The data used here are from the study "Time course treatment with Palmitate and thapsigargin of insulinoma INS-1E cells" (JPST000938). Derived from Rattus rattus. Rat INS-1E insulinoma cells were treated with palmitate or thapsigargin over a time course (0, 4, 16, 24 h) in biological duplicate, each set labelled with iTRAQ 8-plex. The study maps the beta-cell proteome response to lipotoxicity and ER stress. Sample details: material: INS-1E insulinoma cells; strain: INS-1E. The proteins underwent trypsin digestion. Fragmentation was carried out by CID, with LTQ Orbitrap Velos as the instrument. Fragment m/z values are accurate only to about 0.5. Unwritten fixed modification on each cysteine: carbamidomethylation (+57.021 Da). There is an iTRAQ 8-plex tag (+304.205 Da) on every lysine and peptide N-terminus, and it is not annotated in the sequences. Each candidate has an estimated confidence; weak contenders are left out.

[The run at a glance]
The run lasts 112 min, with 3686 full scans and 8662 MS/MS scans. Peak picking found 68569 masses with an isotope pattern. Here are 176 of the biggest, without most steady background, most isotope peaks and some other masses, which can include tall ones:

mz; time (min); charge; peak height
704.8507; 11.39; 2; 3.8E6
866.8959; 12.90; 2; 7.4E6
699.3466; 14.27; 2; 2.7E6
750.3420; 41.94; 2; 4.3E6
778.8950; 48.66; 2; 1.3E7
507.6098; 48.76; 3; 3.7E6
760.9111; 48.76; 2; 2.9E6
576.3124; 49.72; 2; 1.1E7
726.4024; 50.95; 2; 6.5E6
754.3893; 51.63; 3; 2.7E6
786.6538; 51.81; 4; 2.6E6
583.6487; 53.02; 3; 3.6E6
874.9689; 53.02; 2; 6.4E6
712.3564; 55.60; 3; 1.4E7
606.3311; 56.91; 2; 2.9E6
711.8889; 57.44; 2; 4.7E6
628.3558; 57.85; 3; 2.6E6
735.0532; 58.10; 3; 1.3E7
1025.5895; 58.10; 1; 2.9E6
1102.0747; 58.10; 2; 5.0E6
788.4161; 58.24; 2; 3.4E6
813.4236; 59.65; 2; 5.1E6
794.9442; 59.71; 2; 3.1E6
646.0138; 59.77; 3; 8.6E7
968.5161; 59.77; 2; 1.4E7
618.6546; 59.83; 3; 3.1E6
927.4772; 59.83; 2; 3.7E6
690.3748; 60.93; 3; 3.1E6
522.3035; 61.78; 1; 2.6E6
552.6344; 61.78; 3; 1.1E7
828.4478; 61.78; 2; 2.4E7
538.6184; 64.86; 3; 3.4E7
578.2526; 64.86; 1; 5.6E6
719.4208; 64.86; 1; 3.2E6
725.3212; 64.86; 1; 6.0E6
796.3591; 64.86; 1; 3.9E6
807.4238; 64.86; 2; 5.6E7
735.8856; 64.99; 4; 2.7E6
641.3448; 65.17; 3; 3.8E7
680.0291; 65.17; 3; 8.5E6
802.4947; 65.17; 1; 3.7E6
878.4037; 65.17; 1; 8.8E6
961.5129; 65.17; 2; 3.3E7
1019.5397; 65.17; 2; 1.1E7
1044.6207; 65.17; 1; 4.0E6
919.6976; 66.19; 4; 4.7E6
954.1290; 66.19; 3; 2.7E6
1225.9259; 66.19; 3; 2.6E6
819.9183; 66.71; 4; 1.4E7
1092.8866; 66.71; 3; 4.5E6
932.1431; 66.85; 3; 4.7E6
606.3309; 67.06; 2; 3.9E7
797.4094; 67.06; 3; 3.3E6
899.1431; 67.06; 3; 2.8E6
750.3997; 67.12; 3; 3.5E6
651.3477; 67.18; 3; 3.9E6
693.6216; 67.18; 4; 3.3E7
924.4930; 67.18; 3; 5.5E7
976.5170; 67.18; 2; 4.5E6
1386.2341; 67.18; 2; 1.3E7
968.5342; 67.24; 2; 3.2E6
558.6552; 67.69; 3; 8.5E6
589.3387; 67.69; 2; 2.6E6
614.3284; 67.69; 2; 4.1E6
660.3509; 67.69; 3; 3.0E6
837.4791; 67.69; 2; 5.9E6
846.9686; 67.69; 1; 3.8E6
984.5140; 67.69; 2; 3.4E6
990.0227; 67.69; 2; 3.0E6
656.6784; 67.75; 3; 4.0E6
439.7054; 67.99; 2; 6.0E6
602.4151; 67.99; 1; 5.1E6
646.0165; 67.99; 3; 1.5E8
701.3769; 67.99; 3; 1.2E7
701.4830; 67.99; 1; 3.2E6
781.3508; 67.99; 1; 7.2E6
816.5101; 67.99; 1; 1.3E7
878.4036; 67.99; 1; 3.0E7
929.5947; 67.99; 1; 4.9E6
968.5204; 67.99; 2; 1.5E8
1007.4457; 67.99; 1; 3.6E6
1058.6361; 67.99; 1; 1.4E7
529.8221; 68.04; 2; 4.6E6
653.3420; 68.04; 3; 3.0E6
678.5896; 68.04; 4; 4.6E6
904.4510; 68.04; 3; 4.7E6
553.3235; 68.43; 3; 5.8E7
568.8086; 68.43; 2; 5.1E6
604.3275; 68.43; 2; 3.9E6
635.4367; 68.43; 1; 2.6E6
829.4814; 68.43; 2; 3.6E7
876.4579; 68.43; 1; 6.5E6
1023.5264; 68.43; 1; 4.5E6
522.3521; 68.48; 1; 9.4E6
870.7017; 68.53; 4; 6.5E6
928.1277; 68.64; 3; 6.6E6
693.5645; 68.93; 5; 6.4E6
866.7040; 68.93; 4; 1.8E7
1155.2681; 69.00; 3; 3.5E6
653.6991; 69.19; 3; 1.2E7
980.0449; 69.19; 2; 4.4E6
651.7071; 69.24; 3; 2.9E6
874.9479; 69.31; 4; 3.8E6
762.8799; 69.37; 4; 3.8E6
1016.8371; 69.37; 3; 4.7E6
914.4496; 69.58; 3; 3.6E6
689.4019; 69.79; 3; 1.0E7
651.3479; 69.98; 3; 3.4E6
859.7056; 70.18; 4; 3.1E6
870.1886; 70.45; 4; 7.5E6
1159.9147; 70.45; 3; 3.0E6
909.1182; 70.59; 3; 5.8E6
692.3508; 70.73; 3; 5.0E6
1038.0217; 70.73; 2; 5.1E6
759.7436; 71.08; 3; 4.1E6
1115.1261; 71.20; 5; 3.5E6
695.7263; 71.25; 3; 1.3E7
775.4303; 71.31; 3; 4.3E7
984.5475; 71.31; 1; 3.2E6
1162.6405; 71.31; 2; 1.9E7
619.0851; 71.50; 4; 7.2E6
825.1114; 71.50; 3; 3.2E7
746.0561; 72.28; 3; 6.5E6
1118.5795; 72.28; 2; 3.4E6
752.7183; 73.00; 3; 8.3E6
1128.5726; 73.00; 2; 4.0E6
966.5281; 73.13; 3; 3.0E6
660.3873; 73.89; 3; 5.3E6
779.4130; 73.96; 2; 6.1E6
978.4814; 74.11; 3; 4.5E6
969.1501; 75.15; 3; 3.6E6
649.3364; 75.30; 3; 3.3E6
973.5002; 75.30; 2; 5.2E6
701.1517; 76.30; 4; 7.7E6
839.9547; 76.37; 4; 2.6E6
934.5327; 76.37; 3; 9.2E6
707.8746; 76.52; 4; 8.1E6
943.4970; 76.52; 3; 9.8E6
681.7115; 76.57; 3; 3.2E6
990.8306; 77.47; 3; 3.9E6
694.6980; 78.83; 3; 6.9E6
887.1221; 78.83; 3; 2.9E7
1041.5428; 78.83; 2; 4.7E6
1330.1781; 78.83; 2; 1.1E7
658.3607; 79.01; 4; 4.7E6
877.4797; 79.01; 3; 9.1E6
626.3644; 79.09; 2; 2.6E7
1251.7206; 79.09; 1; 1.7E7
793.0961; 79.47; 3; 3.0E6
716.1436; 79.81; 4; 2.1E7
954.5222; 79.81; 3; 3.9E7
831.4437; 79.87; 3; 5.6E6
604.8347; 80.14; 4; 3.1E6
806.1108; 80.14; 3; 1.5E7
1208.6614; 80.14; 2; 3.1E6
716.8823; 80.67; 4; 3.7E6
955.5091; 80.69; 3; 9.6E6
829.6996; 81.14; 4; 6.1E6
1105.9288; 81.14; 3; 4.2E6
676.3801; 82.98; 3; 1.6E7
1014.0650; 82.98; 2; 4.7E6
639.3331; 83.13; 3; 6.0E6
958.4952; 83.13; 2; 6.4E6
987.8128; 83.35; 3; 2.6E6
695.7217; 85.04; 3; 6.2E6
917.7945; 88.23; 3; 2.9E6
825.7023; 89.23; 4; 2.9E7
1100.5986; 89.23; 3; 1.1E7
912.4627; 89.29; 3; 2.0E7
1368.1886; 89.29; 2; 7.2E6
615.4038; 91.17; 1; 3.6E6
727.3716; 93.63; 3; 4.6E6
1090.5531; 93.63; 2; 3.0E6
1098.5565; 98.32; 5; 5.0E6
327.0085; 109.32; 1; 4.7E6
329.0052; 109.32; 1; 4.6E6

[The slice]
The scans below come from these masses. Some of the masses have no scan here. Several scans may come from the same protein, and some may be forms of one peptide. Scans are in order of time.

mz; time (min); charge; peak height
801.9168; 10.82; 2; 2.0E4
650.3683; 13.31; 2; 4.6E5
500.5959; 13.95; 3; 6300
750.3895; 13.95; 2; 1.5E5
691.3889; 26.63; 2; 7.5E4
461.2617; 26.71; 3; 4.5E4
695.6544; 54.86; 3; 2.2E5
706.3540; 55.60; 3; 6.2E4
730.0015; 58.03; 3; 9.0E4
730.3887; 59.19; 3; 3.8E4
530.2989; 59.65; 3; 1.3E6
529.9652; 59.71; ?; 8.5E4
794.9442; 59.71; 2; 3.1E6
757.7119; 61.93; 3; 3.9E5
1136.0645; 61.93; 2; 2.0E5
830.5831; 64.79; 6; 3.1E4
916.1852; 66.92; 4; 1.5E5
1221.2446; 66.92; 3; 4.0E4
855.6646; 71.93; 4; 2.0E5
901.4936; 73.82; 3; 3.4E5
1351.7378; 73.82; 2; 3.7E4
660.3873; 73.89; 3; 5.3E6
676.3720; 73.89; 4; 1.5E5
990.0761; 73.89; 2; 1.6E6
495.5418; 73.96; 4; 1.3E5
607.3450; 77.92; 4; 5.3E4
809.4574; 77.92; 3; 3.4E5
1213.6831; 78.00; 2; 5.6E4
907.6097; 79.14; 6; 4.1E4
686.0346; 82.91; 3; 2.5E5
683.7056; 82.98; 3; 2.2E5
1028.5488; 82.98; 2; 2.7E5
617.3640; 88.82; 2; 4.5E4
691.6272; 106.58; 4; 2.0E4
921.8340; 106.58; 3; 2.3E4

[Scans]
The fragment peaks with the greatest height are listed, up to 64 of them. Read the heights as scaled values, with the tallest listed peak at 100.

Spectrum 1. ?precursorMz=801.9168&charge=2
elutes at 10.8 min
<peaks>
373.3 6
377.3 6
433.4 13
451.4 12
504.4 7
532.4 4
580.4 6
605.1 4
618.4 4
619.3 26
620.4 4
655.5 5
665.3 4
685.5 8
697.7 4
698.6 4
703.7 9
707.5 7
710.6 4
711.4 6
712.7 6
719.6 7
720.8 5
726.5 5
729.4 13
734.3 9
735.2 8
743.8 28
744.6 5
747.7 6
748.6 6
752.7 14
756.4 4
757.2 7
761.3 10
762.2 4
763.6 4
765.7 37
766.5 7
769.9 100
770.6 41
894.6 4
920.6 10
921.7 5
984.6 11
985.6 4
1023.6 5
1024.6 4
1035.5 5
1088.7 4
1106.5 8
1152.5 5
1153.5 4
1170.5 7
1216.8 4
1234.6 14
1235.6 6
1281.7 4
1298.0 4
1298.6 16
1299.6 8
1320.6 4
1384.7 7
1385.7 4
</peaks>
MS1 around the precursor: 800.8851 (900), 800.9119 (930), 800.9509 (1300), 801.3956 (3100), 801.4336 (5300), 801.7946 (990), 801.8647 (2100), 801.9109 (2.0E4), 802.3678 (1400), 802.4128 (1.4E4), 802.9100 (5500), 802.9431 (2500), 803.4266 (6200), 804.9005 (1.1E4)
Sequence: QADM[Oxidation]QEEK, high
Protein: Aminopeptidase (Npepps, F1M9V7, Rattus norvegicus)
Assigned peaks: 433.4 [b1] | 451.4 [y1] | 504.4 [b2] | 580.4 [y2] | 619.3 [b3] | 620.4 [b3 13C] | 766.5 [b4] | 894.6 [b5] | 984.6 [y5] | 985.6 [y5 13C] | 1023.6 [b6] | 1024.6 [b6 13C] | 1170.5 [y7]

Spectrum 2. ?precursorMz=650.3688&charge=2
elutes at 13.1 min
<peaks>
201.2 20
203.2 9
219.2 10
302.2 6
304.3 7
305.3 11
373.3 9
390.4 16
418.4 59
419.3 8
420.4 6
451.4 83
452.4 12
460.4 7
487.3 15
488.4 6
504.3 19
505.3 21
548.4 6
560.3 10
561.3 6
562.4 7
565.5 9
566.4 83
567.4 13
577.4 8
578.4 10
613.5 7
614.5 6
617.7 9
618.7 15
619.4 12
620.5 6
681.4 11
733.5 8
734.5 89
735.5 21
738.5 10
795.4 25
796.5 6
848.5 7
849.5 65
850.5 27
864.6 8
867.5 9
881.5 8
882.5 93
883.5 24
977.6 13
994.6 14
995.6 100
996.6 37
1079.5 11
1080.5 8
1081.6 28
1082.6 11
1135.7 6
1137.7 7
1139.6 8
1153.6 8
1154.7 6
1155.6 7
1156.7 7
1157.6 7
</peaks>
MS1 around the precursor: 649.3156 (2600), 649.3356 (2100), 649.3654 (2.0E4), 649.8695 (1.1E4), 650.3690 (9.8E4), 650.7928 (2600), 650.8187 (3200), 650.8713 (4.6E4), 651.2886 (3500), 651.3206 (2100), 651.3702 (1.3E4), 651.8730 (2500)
Sequence: ISGGN[Deamidated]DK, very high
Protein: Small ribosomal subunit protein eS6 (Rps6, P62755, Rattus norvegicus)
Assigned peaks: 390.4 [a1] | 418.4 [b1] | 419.3 [b1 13C] | 451.4 [y1] | 452.4 [y1 13C] | 487.3 [b2-18] | 505.3 [b2] | 548.4 [y2-18] | 562.4 [b3] | 566.4 [y2] | 567.4 [y2 13C] | 619.4 [b4] | 620.5 [b4 13C] | 681.4 [y3] | 734.5 [b5] | 735.5 [b5 13C] | 738.5 [y4] | 795.4 [y5] | 796.5 [y5 13C] | 849.5 [b6] | 850.5 [b6 13C] | 864.6 [y6-18] | 882.5 [y6] | 883.5 [y6 13C]

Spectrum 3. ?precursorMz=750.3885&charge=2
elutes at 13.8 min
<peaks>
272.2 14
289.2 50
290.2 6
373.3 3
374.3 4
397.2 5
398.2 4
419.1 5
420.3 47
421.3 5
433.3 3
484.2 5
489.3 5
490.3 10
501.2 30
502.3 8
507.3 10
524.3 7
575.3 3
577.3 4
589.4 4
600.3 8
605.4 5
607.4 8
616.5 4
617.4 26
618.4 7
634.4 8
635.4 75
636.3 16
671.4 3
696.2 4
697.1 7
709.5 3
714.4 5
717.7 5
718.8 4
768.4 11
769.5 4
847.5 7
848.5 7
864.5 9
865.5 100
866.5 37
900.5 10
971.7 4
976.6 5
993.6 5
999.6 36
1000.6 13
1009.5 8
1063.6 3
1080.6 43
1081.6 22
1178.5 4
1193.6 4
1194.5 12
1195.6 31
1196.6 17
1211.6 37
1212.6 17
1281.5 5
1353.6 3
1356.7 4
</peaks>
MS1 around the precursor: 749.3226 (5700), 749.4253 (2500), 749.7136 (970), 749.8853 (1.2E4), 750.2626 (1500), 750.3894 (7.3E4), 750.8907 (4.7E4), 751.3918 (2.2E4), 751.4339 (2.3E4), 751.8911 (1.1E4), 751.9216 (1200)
Sequence: DSQPPAVPDNR, very high
Protein: Pericentriolar material 1 (Pcm1, A0A8I5ZUW5, Rattus norvegicus)
Assigned peaks: 272.2 [y2-17] | 289.2 [y2] | 420.3 [b1] | 421.3 [b1 13C] | 433.3 [y8^2] | 484.2 [y4-17] | 489.3 [b2-18] | 501.2 [y4] | 502.3 [y4 13C] | 507.3 [b2] | 600.3 [y5] | 607.4 [a3] | 617.4 [b3-18] | 635.4 [b3] | 636.3 [b3 13C] | 671.4 [y6] | 714.4 [b4-18] | 768.4 [y7] | 769.5 [y7 13C] | 847.5 [y8-18] | 848.5 [y8-17] | 865.5 [y8] | 866.5 [y8 13C] | 900.5 [b6] | 971.7 [a7] | 976.6 [y9-17] | 993.6 [y9] | 999.6 [b7] | 1000.6 [b7 13C] | 1063.6 [y10-17] | 1080.6 [y10] | 1081.6 [y10 13C] | 1193.6 [b9-18] | 1211.6 [b9] | 1212.6 [b9 13C]

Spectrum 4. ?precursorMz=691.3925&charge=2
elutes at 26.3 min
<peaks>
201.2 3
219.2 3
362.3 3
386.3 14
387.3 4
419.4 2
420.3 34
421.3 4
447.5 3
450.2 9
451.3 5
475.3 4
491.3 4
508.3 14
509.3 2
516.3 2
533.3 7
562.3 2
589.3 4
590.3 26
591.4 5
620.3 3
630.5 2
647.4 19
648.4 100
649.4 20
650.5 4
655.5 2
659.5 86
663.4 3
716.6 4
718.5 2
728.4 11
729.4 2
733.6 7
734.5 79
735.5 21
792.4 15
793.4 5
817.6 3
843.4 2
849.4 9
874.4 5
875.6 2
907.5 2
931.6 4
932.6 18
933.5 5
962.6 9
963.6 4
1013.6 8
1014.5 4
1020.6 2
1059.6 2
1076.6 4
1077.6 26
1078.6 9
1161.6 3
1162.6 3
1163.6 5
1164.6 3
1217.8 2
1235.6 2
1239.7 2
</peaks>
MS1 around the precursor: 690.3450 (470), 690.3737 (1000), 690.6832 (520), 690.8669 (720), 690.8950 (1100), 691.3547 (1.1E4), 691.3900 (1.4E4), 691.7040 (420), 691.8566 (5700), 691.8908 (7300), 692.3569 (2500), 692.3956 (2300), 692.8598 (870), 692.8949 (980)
Sequence: DIDPEGK, very high
Protein: RNA polymerase II, I and III subunit H (Polr2h, A0ABK0LLB2, Rattus norvegicus)
Assigned peaks: 420.3 [b1] | 421.3 [b1 13C] | 451.3 [y1] | 491.3 [y2-17] | 508.3 [y2] | 509.3 [y2 13C] | 533.3 [b2] | 630.5 [b3-18] | 648.4 [b3] | 649.4 [b3 13C] | 728.4 [b4-17] | 729.4 [b4-17 13C] | 734.5 [y4] | 735.5 [y4 13C] | 849.4 [y5] | 874.4 [b5] | 875.6 [b5 13C] | 931.6 [b6] | 962.6 [y6] | 963.6 [y6 13C]

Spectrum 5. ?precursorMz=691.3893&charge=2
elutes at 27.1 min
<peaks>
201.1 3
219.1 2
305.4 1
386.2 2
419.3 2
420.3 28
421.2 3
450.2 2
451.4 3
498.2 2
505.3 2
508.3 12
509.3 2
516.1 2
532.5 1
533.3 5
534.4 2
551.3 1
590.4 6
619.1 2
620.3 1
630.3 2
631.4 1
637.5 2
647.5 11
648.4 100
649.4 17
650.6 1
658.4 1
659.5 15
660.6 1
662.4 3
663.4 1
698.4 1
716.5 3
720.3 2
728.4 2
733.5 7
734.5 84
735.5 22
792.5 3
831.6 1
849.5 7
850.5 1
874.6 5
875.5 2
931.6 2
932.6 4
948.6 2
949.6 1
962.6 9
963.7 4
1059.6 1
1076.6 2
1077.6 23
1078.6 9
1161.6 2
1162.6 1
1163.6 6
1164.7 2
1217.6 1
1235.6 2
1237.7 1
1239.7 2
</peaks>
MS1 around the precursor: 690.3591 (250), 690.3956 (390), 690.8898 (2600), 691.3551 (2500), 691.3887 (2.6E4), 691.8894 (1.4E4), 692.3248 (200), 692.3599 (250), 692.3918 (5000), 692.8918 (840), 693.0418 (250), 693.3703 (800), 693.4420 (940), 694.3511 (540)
The same precursor as scan 4. Shared peaks include that scan's b2, b3, b5, y1, y2, y4, y5 and y6.
Sequence: DIDPEGK, very high
Protein: RNA polymerase II, I and III subunit H (Polr2h, A0ABK0LLB2, Rattus norvegicus)
Assigned peaks: 420.3 [b1] | 421.2 [b1 13C] | 451.4 [y1] | 508.3 [y2] | 509.3 [y2 13C] | 533.3 [b2] | 534.4 [b2 13C] | 648.4 [b3] | 649.4 [b3 13C] | 716.5 [y4-18] | 734.5 [y4] | 735.5 [y4 13C] | 849.5 [y5] | 850.5 [y5 13C] | 874.6 [b5] | 875.5 [b5 13C] | 962.6 [y6] | 963.7 [y6 13C]

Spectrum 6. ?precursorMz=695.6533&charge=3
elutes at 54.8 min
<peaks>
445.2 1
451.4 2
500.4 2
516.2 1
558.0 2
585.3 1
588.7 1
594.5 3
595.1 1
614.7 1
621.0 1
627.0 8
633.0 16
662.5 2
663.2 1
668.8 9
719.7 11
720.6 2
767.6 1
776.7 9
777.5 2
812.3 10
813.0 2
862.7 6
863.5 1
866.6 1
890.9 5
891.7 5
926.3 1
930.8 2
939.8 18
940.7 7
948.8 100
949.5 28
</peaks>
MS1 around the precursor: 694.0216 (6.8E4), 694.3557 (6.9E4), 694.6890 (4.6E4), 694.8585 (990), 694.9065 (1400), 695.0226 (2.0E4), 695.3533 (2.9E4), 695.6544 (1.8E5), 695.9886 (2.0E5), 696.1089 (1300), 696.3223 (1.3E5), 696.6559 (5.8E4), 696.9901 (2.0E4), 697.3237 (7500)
Sequence: no reliable match

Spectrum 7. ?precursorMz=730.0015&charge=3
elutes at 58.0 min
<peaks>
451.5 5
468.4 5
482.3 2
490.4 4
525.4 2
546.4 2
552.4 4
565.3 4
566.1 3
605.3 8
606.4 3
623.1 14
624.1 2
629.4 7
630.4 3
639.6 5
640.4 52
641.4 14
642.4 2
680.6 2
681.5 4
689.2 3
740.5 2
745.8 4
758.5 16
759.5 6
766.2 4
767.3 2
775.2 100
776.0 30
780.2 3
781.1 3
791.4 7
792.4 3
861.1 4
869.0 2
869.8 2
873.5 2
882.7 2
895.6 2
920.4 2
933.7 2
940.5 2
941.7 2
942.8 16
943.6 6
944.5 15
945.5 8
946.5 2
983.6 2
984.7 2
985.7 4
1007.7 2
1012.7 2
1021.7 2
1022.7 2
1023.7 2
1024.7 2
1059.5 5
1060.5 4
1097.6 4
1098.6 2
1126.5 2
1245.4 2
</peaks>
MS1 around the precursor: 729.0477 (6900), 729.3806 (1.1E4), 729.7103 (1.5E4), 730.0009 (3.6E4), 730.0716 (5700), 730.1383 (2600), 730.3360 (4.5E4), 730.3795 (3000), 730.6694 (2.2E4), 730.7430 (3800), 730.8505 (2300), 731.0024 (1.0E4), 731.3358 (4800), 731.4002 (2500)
Sequence: YGDFRADDADEFGYSR, very high
Protein: Staphylococcal nuclease domain-containing protein 1 (Snd1, Q66X93, Rattus norvegicus)
Assigned peaks: 468.4 [b1] | 525.4 [b2] | 623.1 [b8^2] | 629.4 [y5] | 630.4 [y5 13C] | 640.4 [b3] | 641.4 [b3 13C] | 740.5 [y6-18] | 758.5 [y6] | 775.2 [y13^2] | 861.1 [y15^2] | 944.5 [y8] | 945.5 [y8 13C] | 1059.5 [y9] | 1060.5 [y9 13C]

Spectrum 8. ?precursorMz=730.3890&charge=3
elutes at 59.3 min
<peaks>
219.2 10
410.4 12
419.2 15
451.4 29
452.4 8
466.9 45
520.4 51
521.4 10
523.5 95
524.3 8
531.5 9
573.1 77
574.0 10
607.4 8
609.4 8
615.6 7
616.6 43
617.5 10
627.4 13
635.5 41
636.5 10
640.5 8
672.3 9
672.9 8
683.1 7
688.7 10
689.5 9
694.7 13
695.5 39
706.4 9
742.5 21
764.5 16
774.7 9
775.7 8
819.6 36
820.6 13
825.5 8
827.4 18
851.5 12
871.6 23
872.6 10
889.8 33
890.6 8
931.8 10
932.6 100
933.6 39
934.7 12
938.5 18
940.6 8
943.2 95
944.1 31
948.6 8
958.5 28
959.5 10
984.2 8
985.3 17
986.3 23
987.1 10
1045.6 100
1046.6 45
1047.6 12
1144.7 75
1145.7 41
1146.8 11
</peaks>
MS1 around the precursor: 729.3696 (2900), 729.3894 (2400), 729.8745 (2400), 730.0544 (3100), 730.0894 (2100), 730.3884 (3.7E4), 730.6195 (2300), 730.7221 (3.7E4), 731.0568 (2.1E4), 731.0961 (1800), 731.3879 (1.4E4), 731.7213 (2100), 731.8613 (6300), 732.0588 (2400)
Sequence: unknown

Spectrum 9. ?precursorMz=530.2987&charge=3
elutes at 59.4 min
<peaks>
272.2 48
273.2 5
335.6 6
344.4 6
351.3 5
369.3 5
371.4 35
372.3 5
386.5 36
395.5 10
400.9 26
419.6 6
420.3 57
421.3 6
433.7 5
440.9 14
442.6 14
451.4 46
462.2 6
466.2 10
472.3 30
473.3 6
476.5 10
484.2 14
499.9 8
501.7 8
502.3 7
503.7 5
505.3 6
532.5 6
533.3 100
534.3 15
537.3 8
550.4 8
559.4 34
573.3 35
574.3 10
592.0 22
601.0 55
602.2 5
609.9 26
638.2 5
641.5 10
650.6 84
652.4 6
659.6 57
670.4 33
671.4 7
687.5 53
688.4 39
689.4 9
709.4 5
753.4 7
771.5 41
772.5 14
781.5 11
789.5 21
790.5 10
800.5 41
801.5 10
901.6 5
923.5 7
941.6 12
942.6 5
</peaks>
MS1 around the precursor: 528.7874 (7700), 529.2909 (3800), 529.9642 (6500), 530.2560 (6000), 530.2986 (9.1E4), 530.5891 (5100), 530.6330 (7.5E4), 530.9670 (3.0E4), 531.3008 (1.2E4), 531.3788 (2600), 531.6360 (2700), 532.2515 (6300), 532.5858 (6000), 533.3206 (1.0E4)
Sequence: DIPGLTDTTVPR, very high
Protein: Small ribosomal subunit protein eS6 (Rps6, P62755, Rattus norvegicus)
Assigned peaks: 272.2 [y2] | 371.4 [y3] | 372.3 [y3 13C] | 395.5 [y7^2] | 400.9 [b5^2] | 420.3 [b1] | 421.3 [b1 13C] | 451.4 [b6^2] | 472.3 [y4] | 473.3 [y4 13C] | 499.9 [b7-18^2] | 505.3 [a2] | 533.3 [b2] | 534.3 [b2 13C] | 550.4 [b8-18^2] | 559.4 [b8^2] | 573.3 [y5] | 574.3 [y5 13C] | 601.0 [b9-18^2] | 609.9 [b9^2] | 650.6 [b10-18^2] | 659.6 [b10^2] | 687.5 [b4] | 789.5 [y7] | 790.5 [y7 13C] | 800.5 [b5] | 801.5 [b5 13C] | 901.6 [b6] | 941.6 [y9-18]

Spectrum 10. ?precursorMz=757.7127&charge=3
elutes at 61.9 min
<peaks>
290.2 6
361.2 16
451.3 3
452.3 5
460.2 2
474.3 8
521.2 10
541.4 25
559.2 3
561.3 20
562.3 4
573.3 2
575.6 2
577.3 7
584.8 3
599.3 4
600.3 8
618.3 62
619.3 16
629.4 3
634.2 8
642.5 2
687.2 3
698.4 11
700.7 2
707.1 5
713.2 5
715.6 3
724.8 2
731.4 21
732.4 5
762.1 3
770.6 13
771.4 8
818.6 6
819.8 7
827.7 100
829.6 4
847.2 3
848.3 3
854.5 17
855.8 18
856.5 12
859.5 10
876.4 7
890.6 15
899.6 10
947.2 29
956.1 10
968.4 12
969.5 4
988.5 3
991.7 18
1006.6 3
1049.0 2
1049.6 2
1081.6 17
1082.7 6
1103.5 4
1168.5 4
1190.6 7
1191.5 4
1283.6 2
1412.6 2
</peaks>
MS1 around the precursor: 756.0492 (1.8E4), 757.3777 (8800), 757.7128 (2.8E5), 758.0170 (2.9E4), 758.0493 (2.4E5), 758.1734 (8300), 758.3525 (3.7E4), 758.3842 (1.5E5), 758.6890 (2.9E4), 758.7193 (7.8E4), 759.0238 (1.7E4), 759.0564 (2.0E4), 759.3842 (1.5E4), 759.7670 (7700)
Sequence: M[Oxidation]M[Oxidation]VGVNISDEQLGSIADR, very high
Protein: Calcineurin B homologous protein 1 (Chp1, P61023, Rattus norvegicus)
Assigned peaks: 290.2 [y2] | 361.2 [y3] | 452.3 [b1] | 474.3 [y4] | 541.4 [b7^2] | 561.3 [y5] | 562.3 [y5 13C] | 599.3 [b2] | 600.3 [y6-18] | 618.3 [y6] | 619.3 [y6 13C] | 642.5 [b9^2] | 698.4 [b3] | 731.4 [y7] | 732.4 [y7 13C] | 770.6 [b11^2] | 827.7 [b12^2] | 854.5 [b5] | 855.8 [b13^2] | 859.5 [y8] | 890.6 [b14-18^2] | 899.6 [b14^2] | 947.2 [b15-18^2] | 956.1 [b15^2] | 968.4 [b6] | 969.5 [b6 13C] | 988.5 [y9] | 991.7 [b16^2] | 1049.0 [b17^2] | 1081.6 [b7] | 1082.7 [b7 13C] | 1103.5 [y10] | 1168.5 [b8] | 1190.6 [y11] | 1191.5 [y11 13C] | 1283.6 [b9] | 1412.6 [b10]

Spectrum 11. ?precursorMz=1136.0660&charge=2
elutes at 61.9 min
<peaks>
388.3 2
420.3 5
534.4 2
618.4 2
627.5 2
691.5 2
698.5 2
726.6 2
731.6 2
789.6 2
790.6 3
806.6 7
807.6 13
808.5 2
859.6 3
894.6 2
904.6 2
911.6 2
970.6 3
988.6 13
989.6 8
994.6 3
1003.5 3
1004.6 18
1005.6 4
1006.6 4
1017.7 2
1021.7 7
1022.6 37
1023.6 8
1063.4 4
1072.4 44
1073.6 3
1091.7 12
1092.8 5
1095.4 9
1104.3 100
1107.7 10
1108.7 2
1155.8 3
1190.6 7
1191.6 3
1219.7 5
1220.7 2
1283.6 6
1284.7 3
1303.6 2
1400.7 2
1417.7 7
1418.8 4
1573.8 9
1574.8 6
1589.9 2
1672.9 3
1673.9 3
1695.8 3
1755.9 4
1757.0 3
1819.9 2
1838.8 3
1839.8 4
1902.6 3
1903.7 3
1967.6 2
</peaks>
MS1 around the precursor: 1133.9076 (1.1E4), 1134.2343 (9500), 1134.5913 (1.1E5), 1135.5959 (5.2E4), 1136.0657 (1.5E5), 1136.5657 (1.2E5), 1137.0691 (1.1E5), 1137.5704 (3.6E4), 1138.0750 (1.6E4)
Same neutral mass as scan 10, in a different charge state and at about the same time. The peaks in common include that scan's b3, b9, y6, y8, y9 and y11.
Sequence: M[Oxidation]M[Oxidation]VGVNISDEQLGSIADR, high
Protein: Calcineurin B homologous protein 1 (Chp1, P61023, Rattus norvegicus)
Assigned peaks: 618.4 [y6] | 698.5 [b3] | 859.6 [y8] | 970.6 [y9-18] | 988.6 [y9] | 989.6 [y9 13C] | 1190.6 [y11] | 1191.6 [y11 13C] | 1283.6 [b9] | 1284.7 [b9 13C] | 1303.6 [y12] | 1400.7 [y13-17] | 1417.7 [y13] | 1418.8 [y13 13C] | 1573.8 [y15] | 1574.8 [y15 13C] | 1672.9 [y16] | 1673.9 [y16 13C] | 1819.9 [y17]

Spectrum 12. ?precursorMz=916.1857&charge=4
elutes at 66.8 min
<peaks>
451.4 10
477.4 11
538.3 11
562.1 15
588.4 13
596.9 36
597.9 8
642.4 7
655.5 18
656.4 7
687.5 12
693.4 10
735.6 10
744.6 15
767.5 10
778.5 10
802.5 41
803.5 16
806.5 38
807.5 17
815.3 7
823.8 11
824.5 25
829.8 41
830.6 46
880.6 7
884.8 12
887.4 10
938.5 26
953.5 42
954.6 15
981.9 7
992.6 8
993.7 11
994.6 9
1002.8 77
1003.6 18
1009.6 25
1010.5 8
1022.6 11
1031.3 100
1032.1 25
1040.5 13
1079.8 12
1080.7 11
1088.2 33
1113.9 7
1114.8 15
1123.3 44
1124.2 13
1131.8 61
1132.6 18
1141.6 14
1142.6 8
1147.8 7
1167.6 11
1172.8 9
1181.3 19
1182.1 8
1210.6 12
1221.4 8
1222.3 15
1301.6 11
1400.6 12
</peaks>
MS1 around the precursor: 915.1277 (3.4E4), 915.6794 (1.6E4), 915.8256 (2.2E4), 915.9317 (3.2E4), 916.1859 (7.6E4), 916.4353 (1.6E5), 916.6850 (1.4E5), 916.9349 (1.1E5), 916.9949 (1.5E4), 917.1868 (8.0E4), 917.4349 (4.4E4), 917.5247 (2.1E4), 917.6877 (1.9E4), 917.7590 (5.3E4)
Sequence: GSDELFSTCVSNGPFIM[Oxidation]SSSASAANGNDSK, very high
Protein: Polypyrimidine tract-binding protein 1 (Ptbp1, Q00438, Rattus norvegicus)
Assigned peaks: 451.4 [y1] | 538.3 [y2] | 693.4 [b4] | 767.5 [y4] | 778.5 [a5] | 806.5 [b5] | 807.5 [b5 13C] | 824.5 [y5] | 880.6 [y15^2] | 938.5 [y6] | 953.5 [b6] | 954.6 [b6 13C] | 992.6 [y7-17] | 993.7 [y17-18^2] | 1002.8 [y17^2] | 1009.6 [y7] | 1010.5 [y7 13C] | 1031.3 [y18^2] | 1040.5 [b7] | 1088.2 [y19^2] | 1131.8 [y20^2] | 1141.6 [b8] | 1142.6 [b8 13C] | 1167.6 [y9] | 1181.3 [y21^2] | 1301.6 [b9] | 1400.6 [b10]

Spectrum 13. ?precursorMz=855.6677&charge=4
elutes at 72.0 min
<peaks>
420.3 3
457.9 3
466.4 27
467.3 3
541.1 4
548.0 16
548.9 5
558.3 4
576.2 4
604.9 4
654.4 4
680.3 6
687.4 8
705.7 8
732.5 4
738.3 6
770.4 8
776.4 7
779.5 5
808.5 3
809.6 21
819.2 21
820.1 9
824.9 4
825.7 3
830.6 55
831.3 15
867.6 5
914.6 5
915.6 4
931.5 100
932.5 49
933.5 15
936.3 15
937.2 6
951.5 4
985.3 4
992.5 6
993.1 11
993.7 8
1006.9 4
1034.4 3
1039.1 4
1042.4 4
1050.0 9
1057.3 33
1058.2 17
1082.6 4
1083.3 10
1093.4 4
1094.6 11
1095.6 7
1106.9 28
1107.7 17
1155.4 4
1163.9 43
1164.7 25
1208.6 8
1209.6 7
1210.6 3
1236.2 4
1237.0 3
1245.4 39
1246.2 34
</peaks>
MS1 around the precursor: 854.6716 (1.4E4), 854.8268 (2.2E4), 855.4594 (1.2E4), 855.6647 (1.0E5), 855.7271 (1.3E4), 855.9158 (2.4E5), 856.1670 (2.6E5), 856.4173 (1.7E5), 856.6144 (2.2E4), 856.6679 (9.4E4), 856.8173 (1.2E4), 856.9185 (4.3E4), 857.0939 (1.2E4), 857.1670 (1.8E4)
Sequence: no confident match

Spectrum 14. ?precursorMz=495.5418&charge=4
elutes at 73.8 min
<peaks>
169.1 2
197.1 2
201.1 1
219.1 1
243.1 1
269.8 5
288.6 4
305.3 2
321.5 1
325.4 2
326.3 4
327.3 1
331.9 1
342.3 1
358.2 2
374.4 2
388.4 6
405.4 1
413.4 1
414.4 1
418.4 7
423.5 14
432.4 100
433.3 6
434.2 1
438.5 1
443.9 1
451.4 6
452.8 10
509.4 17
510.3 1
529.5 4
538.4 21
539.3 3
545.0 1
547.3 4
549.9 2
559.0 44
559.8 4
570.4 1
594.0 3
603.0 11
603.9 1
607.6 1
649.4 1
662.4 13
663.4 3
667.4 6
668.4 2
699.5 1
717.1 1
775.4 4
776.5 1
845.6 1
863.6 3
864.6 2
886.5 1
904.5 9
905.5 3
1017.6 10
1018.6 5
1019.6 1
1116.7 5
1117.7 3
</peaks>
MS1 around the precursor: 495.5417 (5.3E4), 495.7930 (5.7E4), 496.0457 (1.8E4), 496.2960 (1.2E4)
Sequence: IEDLELVPVESK, very high
Protein: Villin-1 (Vil1, A6JVU7, Rattus norvegicus)
Assigned peaks: 269.8 [y2^2] | 418.4 [b1] | 423.5 [y5-18^2] | 432.4 [y5^2] | 451.4 [y1] | 452.8 [b5^2] | 509.4 [b6^2] | 538.4 [y2] | 539.3 [y2 13C] | 547.3 [b2] | 549.9 [b7-18^2] | 559.0 [b7^2] | 594.0 [y8-18^2] | 603.0 [y8^2] | 662.4 [b3] | 663.4 [b3 13C] | 667.4 [y3] | 668.4 [y3 13C] | 775.4 [b4] | 776.5 [b4 13C] | 863.6 [y5] | 864.6 [y5 13C] | 904.5 [b5] | 905.5 [b5 13C] | 1017.6 [b6] | 1018.6 [b6 13C] | 1116.7 [b7] | 1117.7 [b7 13C]

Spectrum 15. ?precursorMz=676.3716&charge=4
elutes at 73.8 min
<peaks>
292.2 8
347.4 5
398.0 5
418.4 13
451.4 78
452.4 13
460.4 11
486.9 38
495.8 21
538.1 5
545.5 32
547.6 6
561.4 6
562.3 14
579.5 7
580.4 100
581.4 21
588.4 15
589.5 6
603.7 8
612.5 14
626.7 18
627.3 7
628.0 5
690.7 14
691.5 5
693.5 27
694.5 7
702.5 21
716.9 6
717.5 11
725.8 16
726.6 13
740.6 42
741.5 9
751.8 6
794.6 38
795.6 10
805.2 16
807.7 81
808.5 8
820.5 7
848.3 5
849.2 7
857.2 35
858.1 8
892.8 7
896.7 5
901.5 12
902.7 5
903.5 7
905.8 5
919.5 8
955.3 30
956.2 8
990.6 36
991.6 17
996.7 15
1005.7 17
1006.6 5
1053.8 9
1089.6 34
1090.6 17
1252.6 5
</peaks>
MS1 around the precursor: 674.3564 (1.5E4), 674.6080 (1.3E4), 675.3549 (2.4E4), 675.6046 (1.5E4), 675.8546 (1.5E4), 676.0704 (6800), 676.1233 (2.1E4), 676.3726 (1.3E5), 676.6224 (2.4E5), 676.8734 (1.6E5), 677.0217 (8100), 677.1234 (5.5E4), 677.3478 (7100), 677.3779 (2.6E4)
Sequence: IGIEDSAVYQVESNVTLEK, very high
Protein: Longevity assurance homolog 5 (S. cerevisiae) (Predicted), isoform CRA_a (Cers5, A6KCH5, Rattus norvegicus)
Assigned peaks: 347.4 [y3^2] | 418.4 [b1] | 451.4 [y1] | 452.4 [y1 13C] | 460.4 [b6^2] | 545.5 [b8^2] | 562.3 [y2-18] | 580.4 [y2] | 581.4 [y2 13C] | 588.4 [b3] | 589.5 [b3 13C] | 612.5 [y8^2] | 626.7 [b9^2] | 690.7 [b10^2] | 693.5 [y3] | 694.5 [y3 13C] | 717.5 [b4] | 725.8 [y10^2] | 740.6 [b11^2] | 794.6 [y4] | 795.6 [y4 13C] | 805.2 [b12^2] | 807.7 [y11^2] | 857.2 [y12^2] | 892.8 [y13^2] | 896.7 [b14-18^2] | 901.5 [b6-18] | 902.7 [b6-18 13C] | 919.5 [b6] | 955.3 [b15^2] | 990.6 [b7] | 991.6 [b7 13C] | 996.7 [b16-18^2] | 1005.7 [b16^2] | 1089.6 [b8] | 1090.6 [b8 13C] | 1252.6 [b9]

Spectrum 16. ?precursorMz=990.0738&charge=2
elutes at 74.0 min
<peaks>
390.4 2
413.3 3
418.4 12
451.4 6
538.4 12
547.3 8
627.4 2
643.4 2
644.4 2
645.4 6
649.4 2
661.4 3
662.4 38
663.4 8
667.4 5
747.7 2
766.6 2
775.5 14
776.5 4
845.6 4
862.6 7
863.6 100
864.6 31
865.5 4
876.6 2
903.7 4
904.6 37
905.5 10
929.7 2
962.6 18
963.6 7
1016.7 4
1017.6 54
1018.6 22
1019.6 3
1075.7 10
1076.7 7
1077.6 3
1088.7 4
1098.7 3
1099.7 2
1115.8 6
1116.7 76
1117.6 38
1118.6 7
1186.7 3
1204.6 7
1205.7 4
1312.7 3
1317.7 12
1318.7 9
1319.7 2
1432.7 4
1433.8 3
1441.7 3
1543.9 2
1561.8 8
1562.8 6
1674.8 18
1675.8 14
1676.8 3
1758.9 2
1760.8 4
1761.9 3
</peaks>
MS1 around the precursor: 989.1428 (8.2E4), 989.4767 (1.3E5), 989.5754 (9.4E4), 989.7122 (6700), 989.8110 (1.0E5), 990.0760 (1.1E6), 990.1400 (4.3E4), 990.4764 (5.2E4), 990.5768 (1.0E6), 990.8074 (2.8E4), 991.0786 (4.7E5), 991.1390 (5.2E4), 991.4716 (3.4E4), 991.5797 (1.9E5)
Same neutral mass as scan 14, at another charge and at about the same time. Shared peaks include scan 14's b4, b5, b6, b7, y1, y2, y3 and y5.
Sequence: IEDLELVPVESK, very high
Protein: Villin-1 (Vil1, A6JVU7, Rattus norvegicus)
Assigned peaks: 390.4 [a1] | 418.4 [b1] | 451.4 [y1] | 538.4 [y2] | 547.3 [b2] | 645.4 [b3-17] | 649.4 [y3-18] | 662.4 [b3] | 663.4 [b3 13C] | 667.4 [y3] | 766.6 [y4] | 775.5 [b4] | 776.5 [b4 13C] | 845.6 [y5-18] | 863.6 [y5] | 864.6 [y5 13C] | 876.6 [a5] | 904.6 [b5] | 905.5 [b5 13C] | 962.6 [y6] | 963.6 [y6 13C] | 1017.6 [b6] | 1018.6 [b6 13C] | 1075.7 [y7] | 1076.7 [y7 13C] | 1088.7 [a7] | 1098.7 [b7-18] | 1116.7 [b7] | 1117.6 [b7 13C] | 1186.7 [y8-18] | 1204.6 [y8] | 1205.7 [y8 13C] | 1312.7 [b9] | 1317.7 [y9] | 1318.7 [y9 13C] | 1432.7 [y10] | 1433.8 [y10 13C] | 1543.9 [y11-18] | 1561.8 [y11] | 1562.8 [y11 13C]

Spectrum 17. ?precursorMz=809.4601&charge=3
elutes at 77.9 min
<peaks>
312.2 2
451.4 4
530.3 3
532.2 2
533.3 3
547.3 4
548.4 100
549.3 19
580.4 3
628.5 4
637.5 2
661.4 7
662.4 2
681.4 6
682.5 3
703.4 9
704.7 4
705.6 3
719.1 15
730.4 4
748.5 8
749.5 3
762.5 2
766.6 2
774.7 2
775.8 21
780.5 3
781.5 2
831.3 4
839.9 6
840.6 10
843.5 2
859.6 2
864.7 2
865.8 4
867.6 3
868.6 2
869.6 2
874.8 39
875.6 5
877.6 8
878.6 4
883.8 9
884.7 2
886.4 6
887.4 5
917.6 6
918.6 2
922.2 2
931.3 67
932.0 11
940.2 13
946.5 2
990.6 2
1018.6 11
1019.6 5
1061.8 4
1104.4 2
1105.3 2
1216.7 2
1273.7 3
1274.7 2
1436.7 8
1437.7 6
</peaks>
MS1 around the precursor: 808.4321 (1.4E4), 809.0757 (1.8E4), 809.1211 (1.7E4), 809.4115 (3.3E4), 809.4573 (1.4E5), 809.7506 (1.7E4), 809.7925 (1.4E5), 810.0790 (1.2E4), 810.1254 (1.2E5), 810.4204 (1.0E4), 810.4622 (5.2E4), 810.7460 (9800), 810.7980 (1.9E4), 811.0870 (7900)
Sequence: LDGLVDTPTGYIESLPK, very high
Protein: Nucleosome assembly protein 1-like 1 (Nap1l1, Q9Z2G8, Rattus norvegicus)
Assigned peaks: 451.4 [y1] | 530.3 [y2-18] | 533.3 [b2] | 548.4 [y2] | 549.3 [y2 13C] | 628.5 [b10-18^2] | 661.4 [y3] | 662.4 [y3 13C] | 703.4 [b4] | 719.1 [b11^2] | 730.4 [y4-18] | 748.5 [y4] | 749.5 [y4 13C] | 775.8 [b12^2] | 839.9 [b13^2] | 874.8 [b14-18^2] | 877.6 [y5] | 878.6 [y5 13C] | 883.8 [b14^2] | 917.6 [b6] | 918.6 [b6 13C] | 931.3 [b15-18^2] | 940.2 [b15^2] | 990.6 [y6] | 1018.6 [b7] | 1019.6 [b7 13C] | 1216.7 [b9] | 1273.7 [b10] | 1274.7 [b10 13C] | 1436.7 [b11] | 1437.7 [b11 13C]

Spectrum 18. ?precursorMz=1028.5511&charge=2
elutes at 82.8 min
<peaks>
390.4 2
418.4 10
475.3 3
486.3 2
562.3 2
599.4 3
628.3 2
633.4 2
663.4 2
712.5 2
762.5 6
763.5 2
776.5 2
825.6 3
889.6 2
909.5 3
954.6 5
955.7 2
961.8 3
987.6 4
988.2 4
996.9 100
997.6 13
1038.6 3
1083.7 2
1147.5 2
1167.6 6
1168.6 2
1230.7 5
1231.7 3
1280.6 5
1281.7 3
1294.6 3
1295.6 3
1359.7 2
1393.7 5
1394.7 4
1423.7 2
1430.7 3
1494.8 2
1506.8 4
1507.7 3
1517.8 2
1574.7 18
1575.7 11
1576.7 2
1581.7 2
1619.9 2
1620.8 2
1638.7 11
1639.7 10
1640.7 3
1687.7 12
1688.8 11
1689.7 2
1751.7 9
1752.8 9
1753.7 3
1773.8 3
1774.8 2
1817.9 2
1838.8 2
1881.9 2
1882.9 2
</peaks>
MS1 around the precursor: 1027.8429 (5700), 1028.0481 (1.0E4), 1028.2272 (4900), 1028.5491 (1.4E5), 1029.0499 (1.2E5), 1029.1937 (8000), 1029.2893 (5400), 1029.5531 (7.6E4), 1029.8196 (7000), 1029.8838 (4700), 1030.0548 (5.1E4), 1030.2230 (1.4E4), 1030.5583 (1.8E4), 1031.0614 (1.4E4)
Sequence: IGSAEFEELLLLM[Oxidation]DR, very high
Protein: G protein-coupled receptor associated sorting protein 2 (Gprasp2, D4A542, Rattus norvegicus)
Assigned peaks: 390.4 [a1] | 418.4 [b1] | 475.3 [b2] | 562.3 [b3] | 633.4 [b4] | 663.4 [y5] | 712.5 [y11^2] | 762.5 [b5] | 763.5 [b5 13C] | 776.5 [y6] | 889.6 [y7] | 909.5 [b6] | 1038.6 [b7] | 1147.5 [y9] | 1167.6 [b8] | 1168.6 [b8 13C] | 1280.6 [b9] | 1281.7 [b9 13C] | 1294.6 [y10] | 1295.6 [y10 13C] | 1393.7 [b10] | 1394.7 [b10 13C] | 1423.7 [y11] | 1506.8 [b11] | 1507.7 [b11 13C] | 1619.9 [b12] | 1638.7 [y14] | 1639.7 [y14 13C] | 1881.9 [b14] | 1882.9 [b14 13C]

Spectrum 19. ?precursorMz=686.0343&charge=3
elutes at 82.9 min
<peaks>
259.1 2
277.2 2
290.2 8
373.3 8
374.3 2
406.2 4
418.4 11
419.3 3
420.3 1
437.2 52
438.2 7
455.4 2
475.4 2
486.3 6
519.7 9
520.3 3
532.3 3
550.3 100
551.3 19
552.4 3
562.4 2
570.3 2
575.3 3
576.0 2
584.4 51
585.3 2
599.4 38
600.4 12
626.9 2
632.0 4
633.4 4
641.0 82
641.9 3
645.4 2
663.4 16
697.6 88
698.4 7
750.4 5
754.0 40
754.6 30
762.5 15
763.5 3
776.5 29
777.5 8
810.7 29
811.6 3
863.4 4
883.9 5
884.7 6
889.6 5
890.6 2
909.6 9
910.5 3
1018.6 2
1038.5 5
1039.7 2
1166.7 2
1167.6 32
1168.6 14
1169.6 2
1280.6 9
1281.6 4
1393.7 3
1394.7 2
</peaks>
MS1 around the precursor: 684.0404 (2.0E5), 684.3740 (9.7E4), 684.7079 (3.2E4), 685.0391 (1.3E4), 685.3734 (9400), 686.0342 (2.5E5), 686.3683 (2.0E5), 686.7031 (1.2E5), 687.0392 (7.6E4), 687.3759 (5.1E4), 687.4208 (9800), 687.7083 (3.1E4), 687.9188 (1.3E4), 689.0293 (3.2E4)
The same neutral mass as scan 18, in a different charge state and at about the same time. Shared peaks include scan 18's b6, b7, b8, b9, b10, y5, y6 and y7.
Sequence: IGSAEFEELLLLM[Oxidation]DR, very high
Protein: G protein-coupled receptor associated sorting protein 2 (Gprasp2, D4A542, Rattus norvegicus)
Assigned peaks: 290.2 [y2] | 418.4 [b1] | 437.2 [y3] | 438.2 [y3 13C] | 475.4 [b2] | 519.7 [b7^2] | 532.3 [y4-18] | 550.3 [y4] | 551.3 [y4 13C] | 562.4 [b3] | 584.4 [b8^2] | 632.0 [b9-18^2] | 633.4 [b4] | 641.0 [b9^2] | 645.4 [y5-18] | 663.4 [y5] | 697.6 [b10^2] | 754.0 [b11^2] | 762.5 [b5] | 763.5 [b5 13C] | 776.5 [y6] | 777.5 [y6 13C] | 810.7 [b12^2] | 883.9 [b13^2] | 889.6 [y7] | 890.6 [y7 13C] | 909.6 [b6] | 910.5 [b6 13C] | 1018.6 [y8] | 1038.5 [b7] | 1039.7 [b7 13C] | 1167.6 [b8] | 1168.6 [b8 13C] | 1280.6 [b9] | 1281.6 [b9 13C] | 1393.7 [b10] | 1394.7 [b10 13C]

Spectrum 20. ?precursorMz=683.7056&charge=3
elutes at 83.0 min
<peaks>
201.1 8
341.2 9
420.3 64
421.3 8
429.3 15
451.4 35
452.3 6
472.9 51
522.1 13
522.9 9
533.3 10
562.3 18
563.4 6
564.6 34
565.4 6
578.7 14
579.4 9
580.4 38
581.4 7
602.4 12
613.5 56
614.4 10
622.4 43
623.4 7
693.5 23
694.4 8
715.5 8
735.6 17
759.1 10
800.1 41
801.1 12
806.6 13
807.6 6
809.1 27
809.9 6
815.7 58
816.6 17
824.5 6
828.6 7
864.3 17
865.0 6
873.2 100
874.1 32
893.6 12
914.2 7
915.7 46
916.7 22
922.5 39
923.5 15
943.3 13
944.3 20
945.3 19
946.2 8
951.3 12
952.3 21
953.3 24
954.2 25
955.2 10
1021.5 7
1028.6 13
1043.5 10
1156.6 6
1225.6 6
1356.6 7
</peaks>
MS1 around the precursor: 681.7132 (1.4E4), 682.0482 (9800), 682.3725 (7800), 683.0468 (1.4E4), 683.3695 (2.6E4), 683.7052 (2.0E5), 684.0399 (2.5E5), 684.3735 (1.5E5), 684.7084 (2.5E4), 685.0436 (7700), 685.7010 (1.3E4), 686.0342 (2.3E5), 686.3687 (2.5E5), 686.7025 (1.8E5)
Sequence: no peptide assigned

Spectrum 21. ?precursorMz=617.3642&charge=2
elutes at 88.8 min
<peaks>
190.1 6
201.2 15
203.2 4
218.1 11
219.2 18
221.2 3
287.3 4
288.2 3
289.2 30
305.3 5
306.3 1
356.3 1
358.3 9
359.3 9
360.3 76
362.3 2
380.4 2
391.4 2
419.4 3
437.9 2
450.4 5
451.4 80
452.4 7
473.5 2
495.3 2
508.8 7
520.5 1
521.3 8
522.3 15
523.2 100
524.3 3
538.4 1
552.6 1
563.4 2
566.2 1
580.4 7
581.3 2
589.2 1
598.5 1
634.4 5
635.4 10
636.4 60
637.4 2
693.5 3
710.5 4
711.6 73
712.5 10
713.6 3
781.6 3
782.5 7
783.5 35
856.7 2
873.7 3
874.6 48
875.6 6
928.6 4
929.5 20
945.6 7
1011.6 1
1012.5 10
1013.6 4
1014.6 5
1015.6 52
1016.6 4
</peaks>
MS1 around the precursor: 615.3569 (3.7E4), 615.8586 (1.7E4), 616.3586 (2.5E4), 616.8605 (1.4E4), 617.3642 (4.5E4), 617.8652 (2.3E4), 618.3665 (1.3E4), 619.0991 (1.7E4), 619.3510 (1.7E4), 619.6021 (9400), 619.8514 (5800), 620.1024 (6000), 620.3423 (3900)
Sequence: M[Oxidation]ALAPAAIR, high
Protein: Spermidine synthase (LOC120101528, A0A8I6GI39, Rattus norvegicus)
Assigned peaks: 495.3 [a2] | 523.2 [b2] | 524.3 [b2 13C] | 580.4 [y6-18] | 636.4 [b3] | 637.4 [b3 13C] | 693.5 [y7-18] | 711.6 [y7] | 712.5 [y7 13C] | 782.5 [y8] | 928.6 [b7-18]

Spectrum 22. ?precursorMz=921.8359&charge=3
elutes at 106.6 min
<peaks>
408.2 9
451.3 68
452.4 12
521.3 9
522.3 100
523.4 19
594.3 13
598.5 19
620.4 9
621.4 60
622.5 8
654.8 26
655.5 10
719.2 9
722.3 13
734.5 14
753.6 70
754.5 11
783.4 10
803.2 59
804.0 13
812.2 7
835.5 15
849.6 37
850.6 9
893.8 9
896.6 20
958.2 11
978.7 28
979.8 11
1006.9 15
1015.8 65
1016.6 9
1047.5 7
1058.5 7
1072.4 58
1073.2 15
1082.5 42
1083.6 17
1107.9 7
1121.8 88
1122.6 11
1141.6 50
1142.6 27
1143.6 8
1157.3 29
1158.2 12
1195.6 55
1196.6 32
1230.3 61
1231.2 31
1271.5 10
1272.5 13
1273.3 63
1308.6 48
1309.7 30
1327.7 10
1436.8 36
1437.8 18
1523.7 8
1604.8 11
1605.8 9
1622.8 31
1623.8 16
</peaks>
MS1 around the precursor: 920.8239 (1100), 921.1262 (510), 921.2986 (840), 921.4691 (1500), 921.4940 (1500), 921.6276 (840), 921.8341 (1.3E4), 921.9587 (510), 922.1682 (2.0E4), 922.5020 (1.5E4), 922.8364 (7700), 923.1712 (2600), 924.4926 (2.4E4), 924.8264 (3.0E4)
Sequence: SFDELGEIIQSVYEDLVAK, very high
Protein: ATP-citrate synthase (Acly, P16638, Rattus norvegicus)
Assigned peaks: 451.3 [y1] | 452.4 [y1 13C] | 521.3 [b2-18] | 522.3 [y2] | 523.4 [y2 13C] | 598.5 [b8^2] | 621.4 [y3] | 622.5 [y3 13C] | 654.8 [b9^2] | 734.5 [y4] | 753.6 [b11-18^2] | 783.4 [b4] | 803.2 [b12-18^2] | 812.2 [b12^2] | 849.6 [y5] | 850.6 [y5 13C] | 893.8 [b13^2] | 958.2 [b14^2] | 978.7 [y6] | 979.8 [y6 13C] | 1015.8 [b15^2] | 1047.5 [y16-17^2] | 1072.4 [b16^2] | 1082.5 [b7] | 1083.6 [b7 13C] | 1121.8 [b17^2] | 1141.6 [y7] | 1142.6 [y7 13C] | 1157.3 [b18^2] | 1195.6 [b8] | 1196.6 [b8 13C] | 1308.6 [b9] | 1309.7 [b9 13C] | 1327.7 [y9] | 1436.8 [b10] | 1437.8 [b10 13C] | 1523.7 [b11] | 1604.8 [b12-18] | 1605.8 [b12-18 13C] | 1622.8 [b12] | 1623.8 [b12 13C]

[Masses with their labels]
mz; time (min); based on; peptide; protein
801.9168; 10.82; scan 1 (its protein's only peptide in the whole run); QADM[Oxidation]QEEK; Npepps (rests on one peptide)
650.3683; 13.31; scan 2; ISGGN[Deamidated]DK; Rps6
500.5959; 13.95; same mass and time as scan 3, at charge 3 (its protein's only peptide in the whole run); DSQPPAVPDNR; Pcm1 (rests on one peptide)
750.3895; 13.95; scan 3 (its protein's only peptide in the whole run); DSQPPAVPDNR; Pcm1 (rests on one peptide)
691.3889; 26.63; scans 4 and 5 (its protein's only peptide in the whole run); DIDPEGK; Polr2h (rests on one peptide)
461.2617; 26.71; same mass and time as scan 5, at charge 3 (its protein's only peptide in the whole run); DIDPEGK; Polr2h (rests on one peptide)
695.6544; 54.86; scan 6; no label; -
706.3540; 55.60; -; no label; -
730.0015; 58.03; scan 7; YGDFRADDADEFGYSR; Snd1
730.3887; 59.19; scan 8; no label; -
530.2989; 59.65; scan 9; DIPGLTDTTVPR; Rps6
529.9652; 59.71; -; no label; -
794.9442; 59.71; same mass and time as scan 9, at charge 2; DIPGLTDTTVPR; Rps6
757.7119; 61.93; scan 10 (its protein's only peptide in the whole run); M[Oxidation]M[Oxidation]VGVNISDEQLGSIADR; Chp1 (rests on one peptide)
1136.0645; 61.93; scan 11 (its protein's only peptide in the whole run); M[Oxidation]M[Oxidation]VGVNISDEQLGSIADR; Chp1 (rests on one peptide)
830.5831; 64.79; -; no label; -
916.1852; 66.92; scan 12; GSDELFSTCVSNGPFIM[Oxidation]SSSASAANGNDSK; Ptbp1
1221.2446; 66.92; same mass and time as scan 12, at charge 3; GSDELFSTCVSNGPFIM[Oxidation]SSSASAANGNDSK; Ptbp1
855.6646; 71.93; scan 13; no label; -
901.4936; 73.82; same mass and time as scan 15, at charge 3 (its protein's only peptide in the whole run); IGIEDSAVYQVESNVTLEK; Cers5 (rests on one peptide)
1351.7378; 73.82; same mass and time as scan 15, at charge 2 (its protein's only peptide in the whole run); IGIEDSAVYQVESNVTLEK; Cers5 (rests on one peptide)
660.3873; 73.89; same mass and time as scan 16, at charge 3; IEDLELVPVESK; Vil1
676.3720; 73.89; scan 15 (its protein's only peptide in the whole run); IGIEDSAVYQVESNVTLEK; Cers5 (rests on one peptide)
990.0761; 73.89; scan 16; IEDLELVPVESK; Vil1
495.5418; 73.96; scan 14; IEDLELVPVESK; Vil1
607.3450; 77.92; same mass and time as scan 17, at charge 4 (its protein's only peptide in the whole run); LDGLVDTPTGYIESLPK; Nap1l1 (rests on one peptide)
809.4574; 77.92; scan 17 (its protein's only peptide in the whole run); LDGLVDTPTGYIESLPK; Nap1l1 (rests on one peptide)
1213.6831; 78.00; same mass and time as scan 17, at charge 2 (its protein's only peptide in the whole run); LDGLVDTPTGYIESLPK; Nap1l1 (rests on one peptide)
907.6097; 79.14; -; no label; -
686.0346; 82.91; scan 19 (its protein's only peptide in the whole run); IGSAEFEELLLLM[Oxidation]DR; Gprasp2 (rests on one peptide)
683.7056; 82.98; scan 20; no label; -
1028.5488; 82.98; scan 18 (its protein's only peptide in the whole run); IGSAEFEELLLLM[Oxidation]DR; Gprasp2 (rests on one peptide)
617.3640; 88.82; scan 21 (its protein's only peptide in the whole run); M[Oxidation]ALAPAAIR; Spermidine synthase (A0A8I6GI39) (rests on one peptide)
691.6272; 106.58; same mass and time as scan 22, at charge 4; SFDELGEIIQSVYEDLVAK; Acly
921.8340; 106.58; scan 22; SFDELGEIIQSVYEDLVAK; Acly

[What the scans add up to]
- Scans 2 and 9: 2 peptides of Small ribosomal subunit protein eS6 (Rps6, P62755, Rattus norvegicus). These scans cover residues 52-58 and 120-131 of its 249 residues.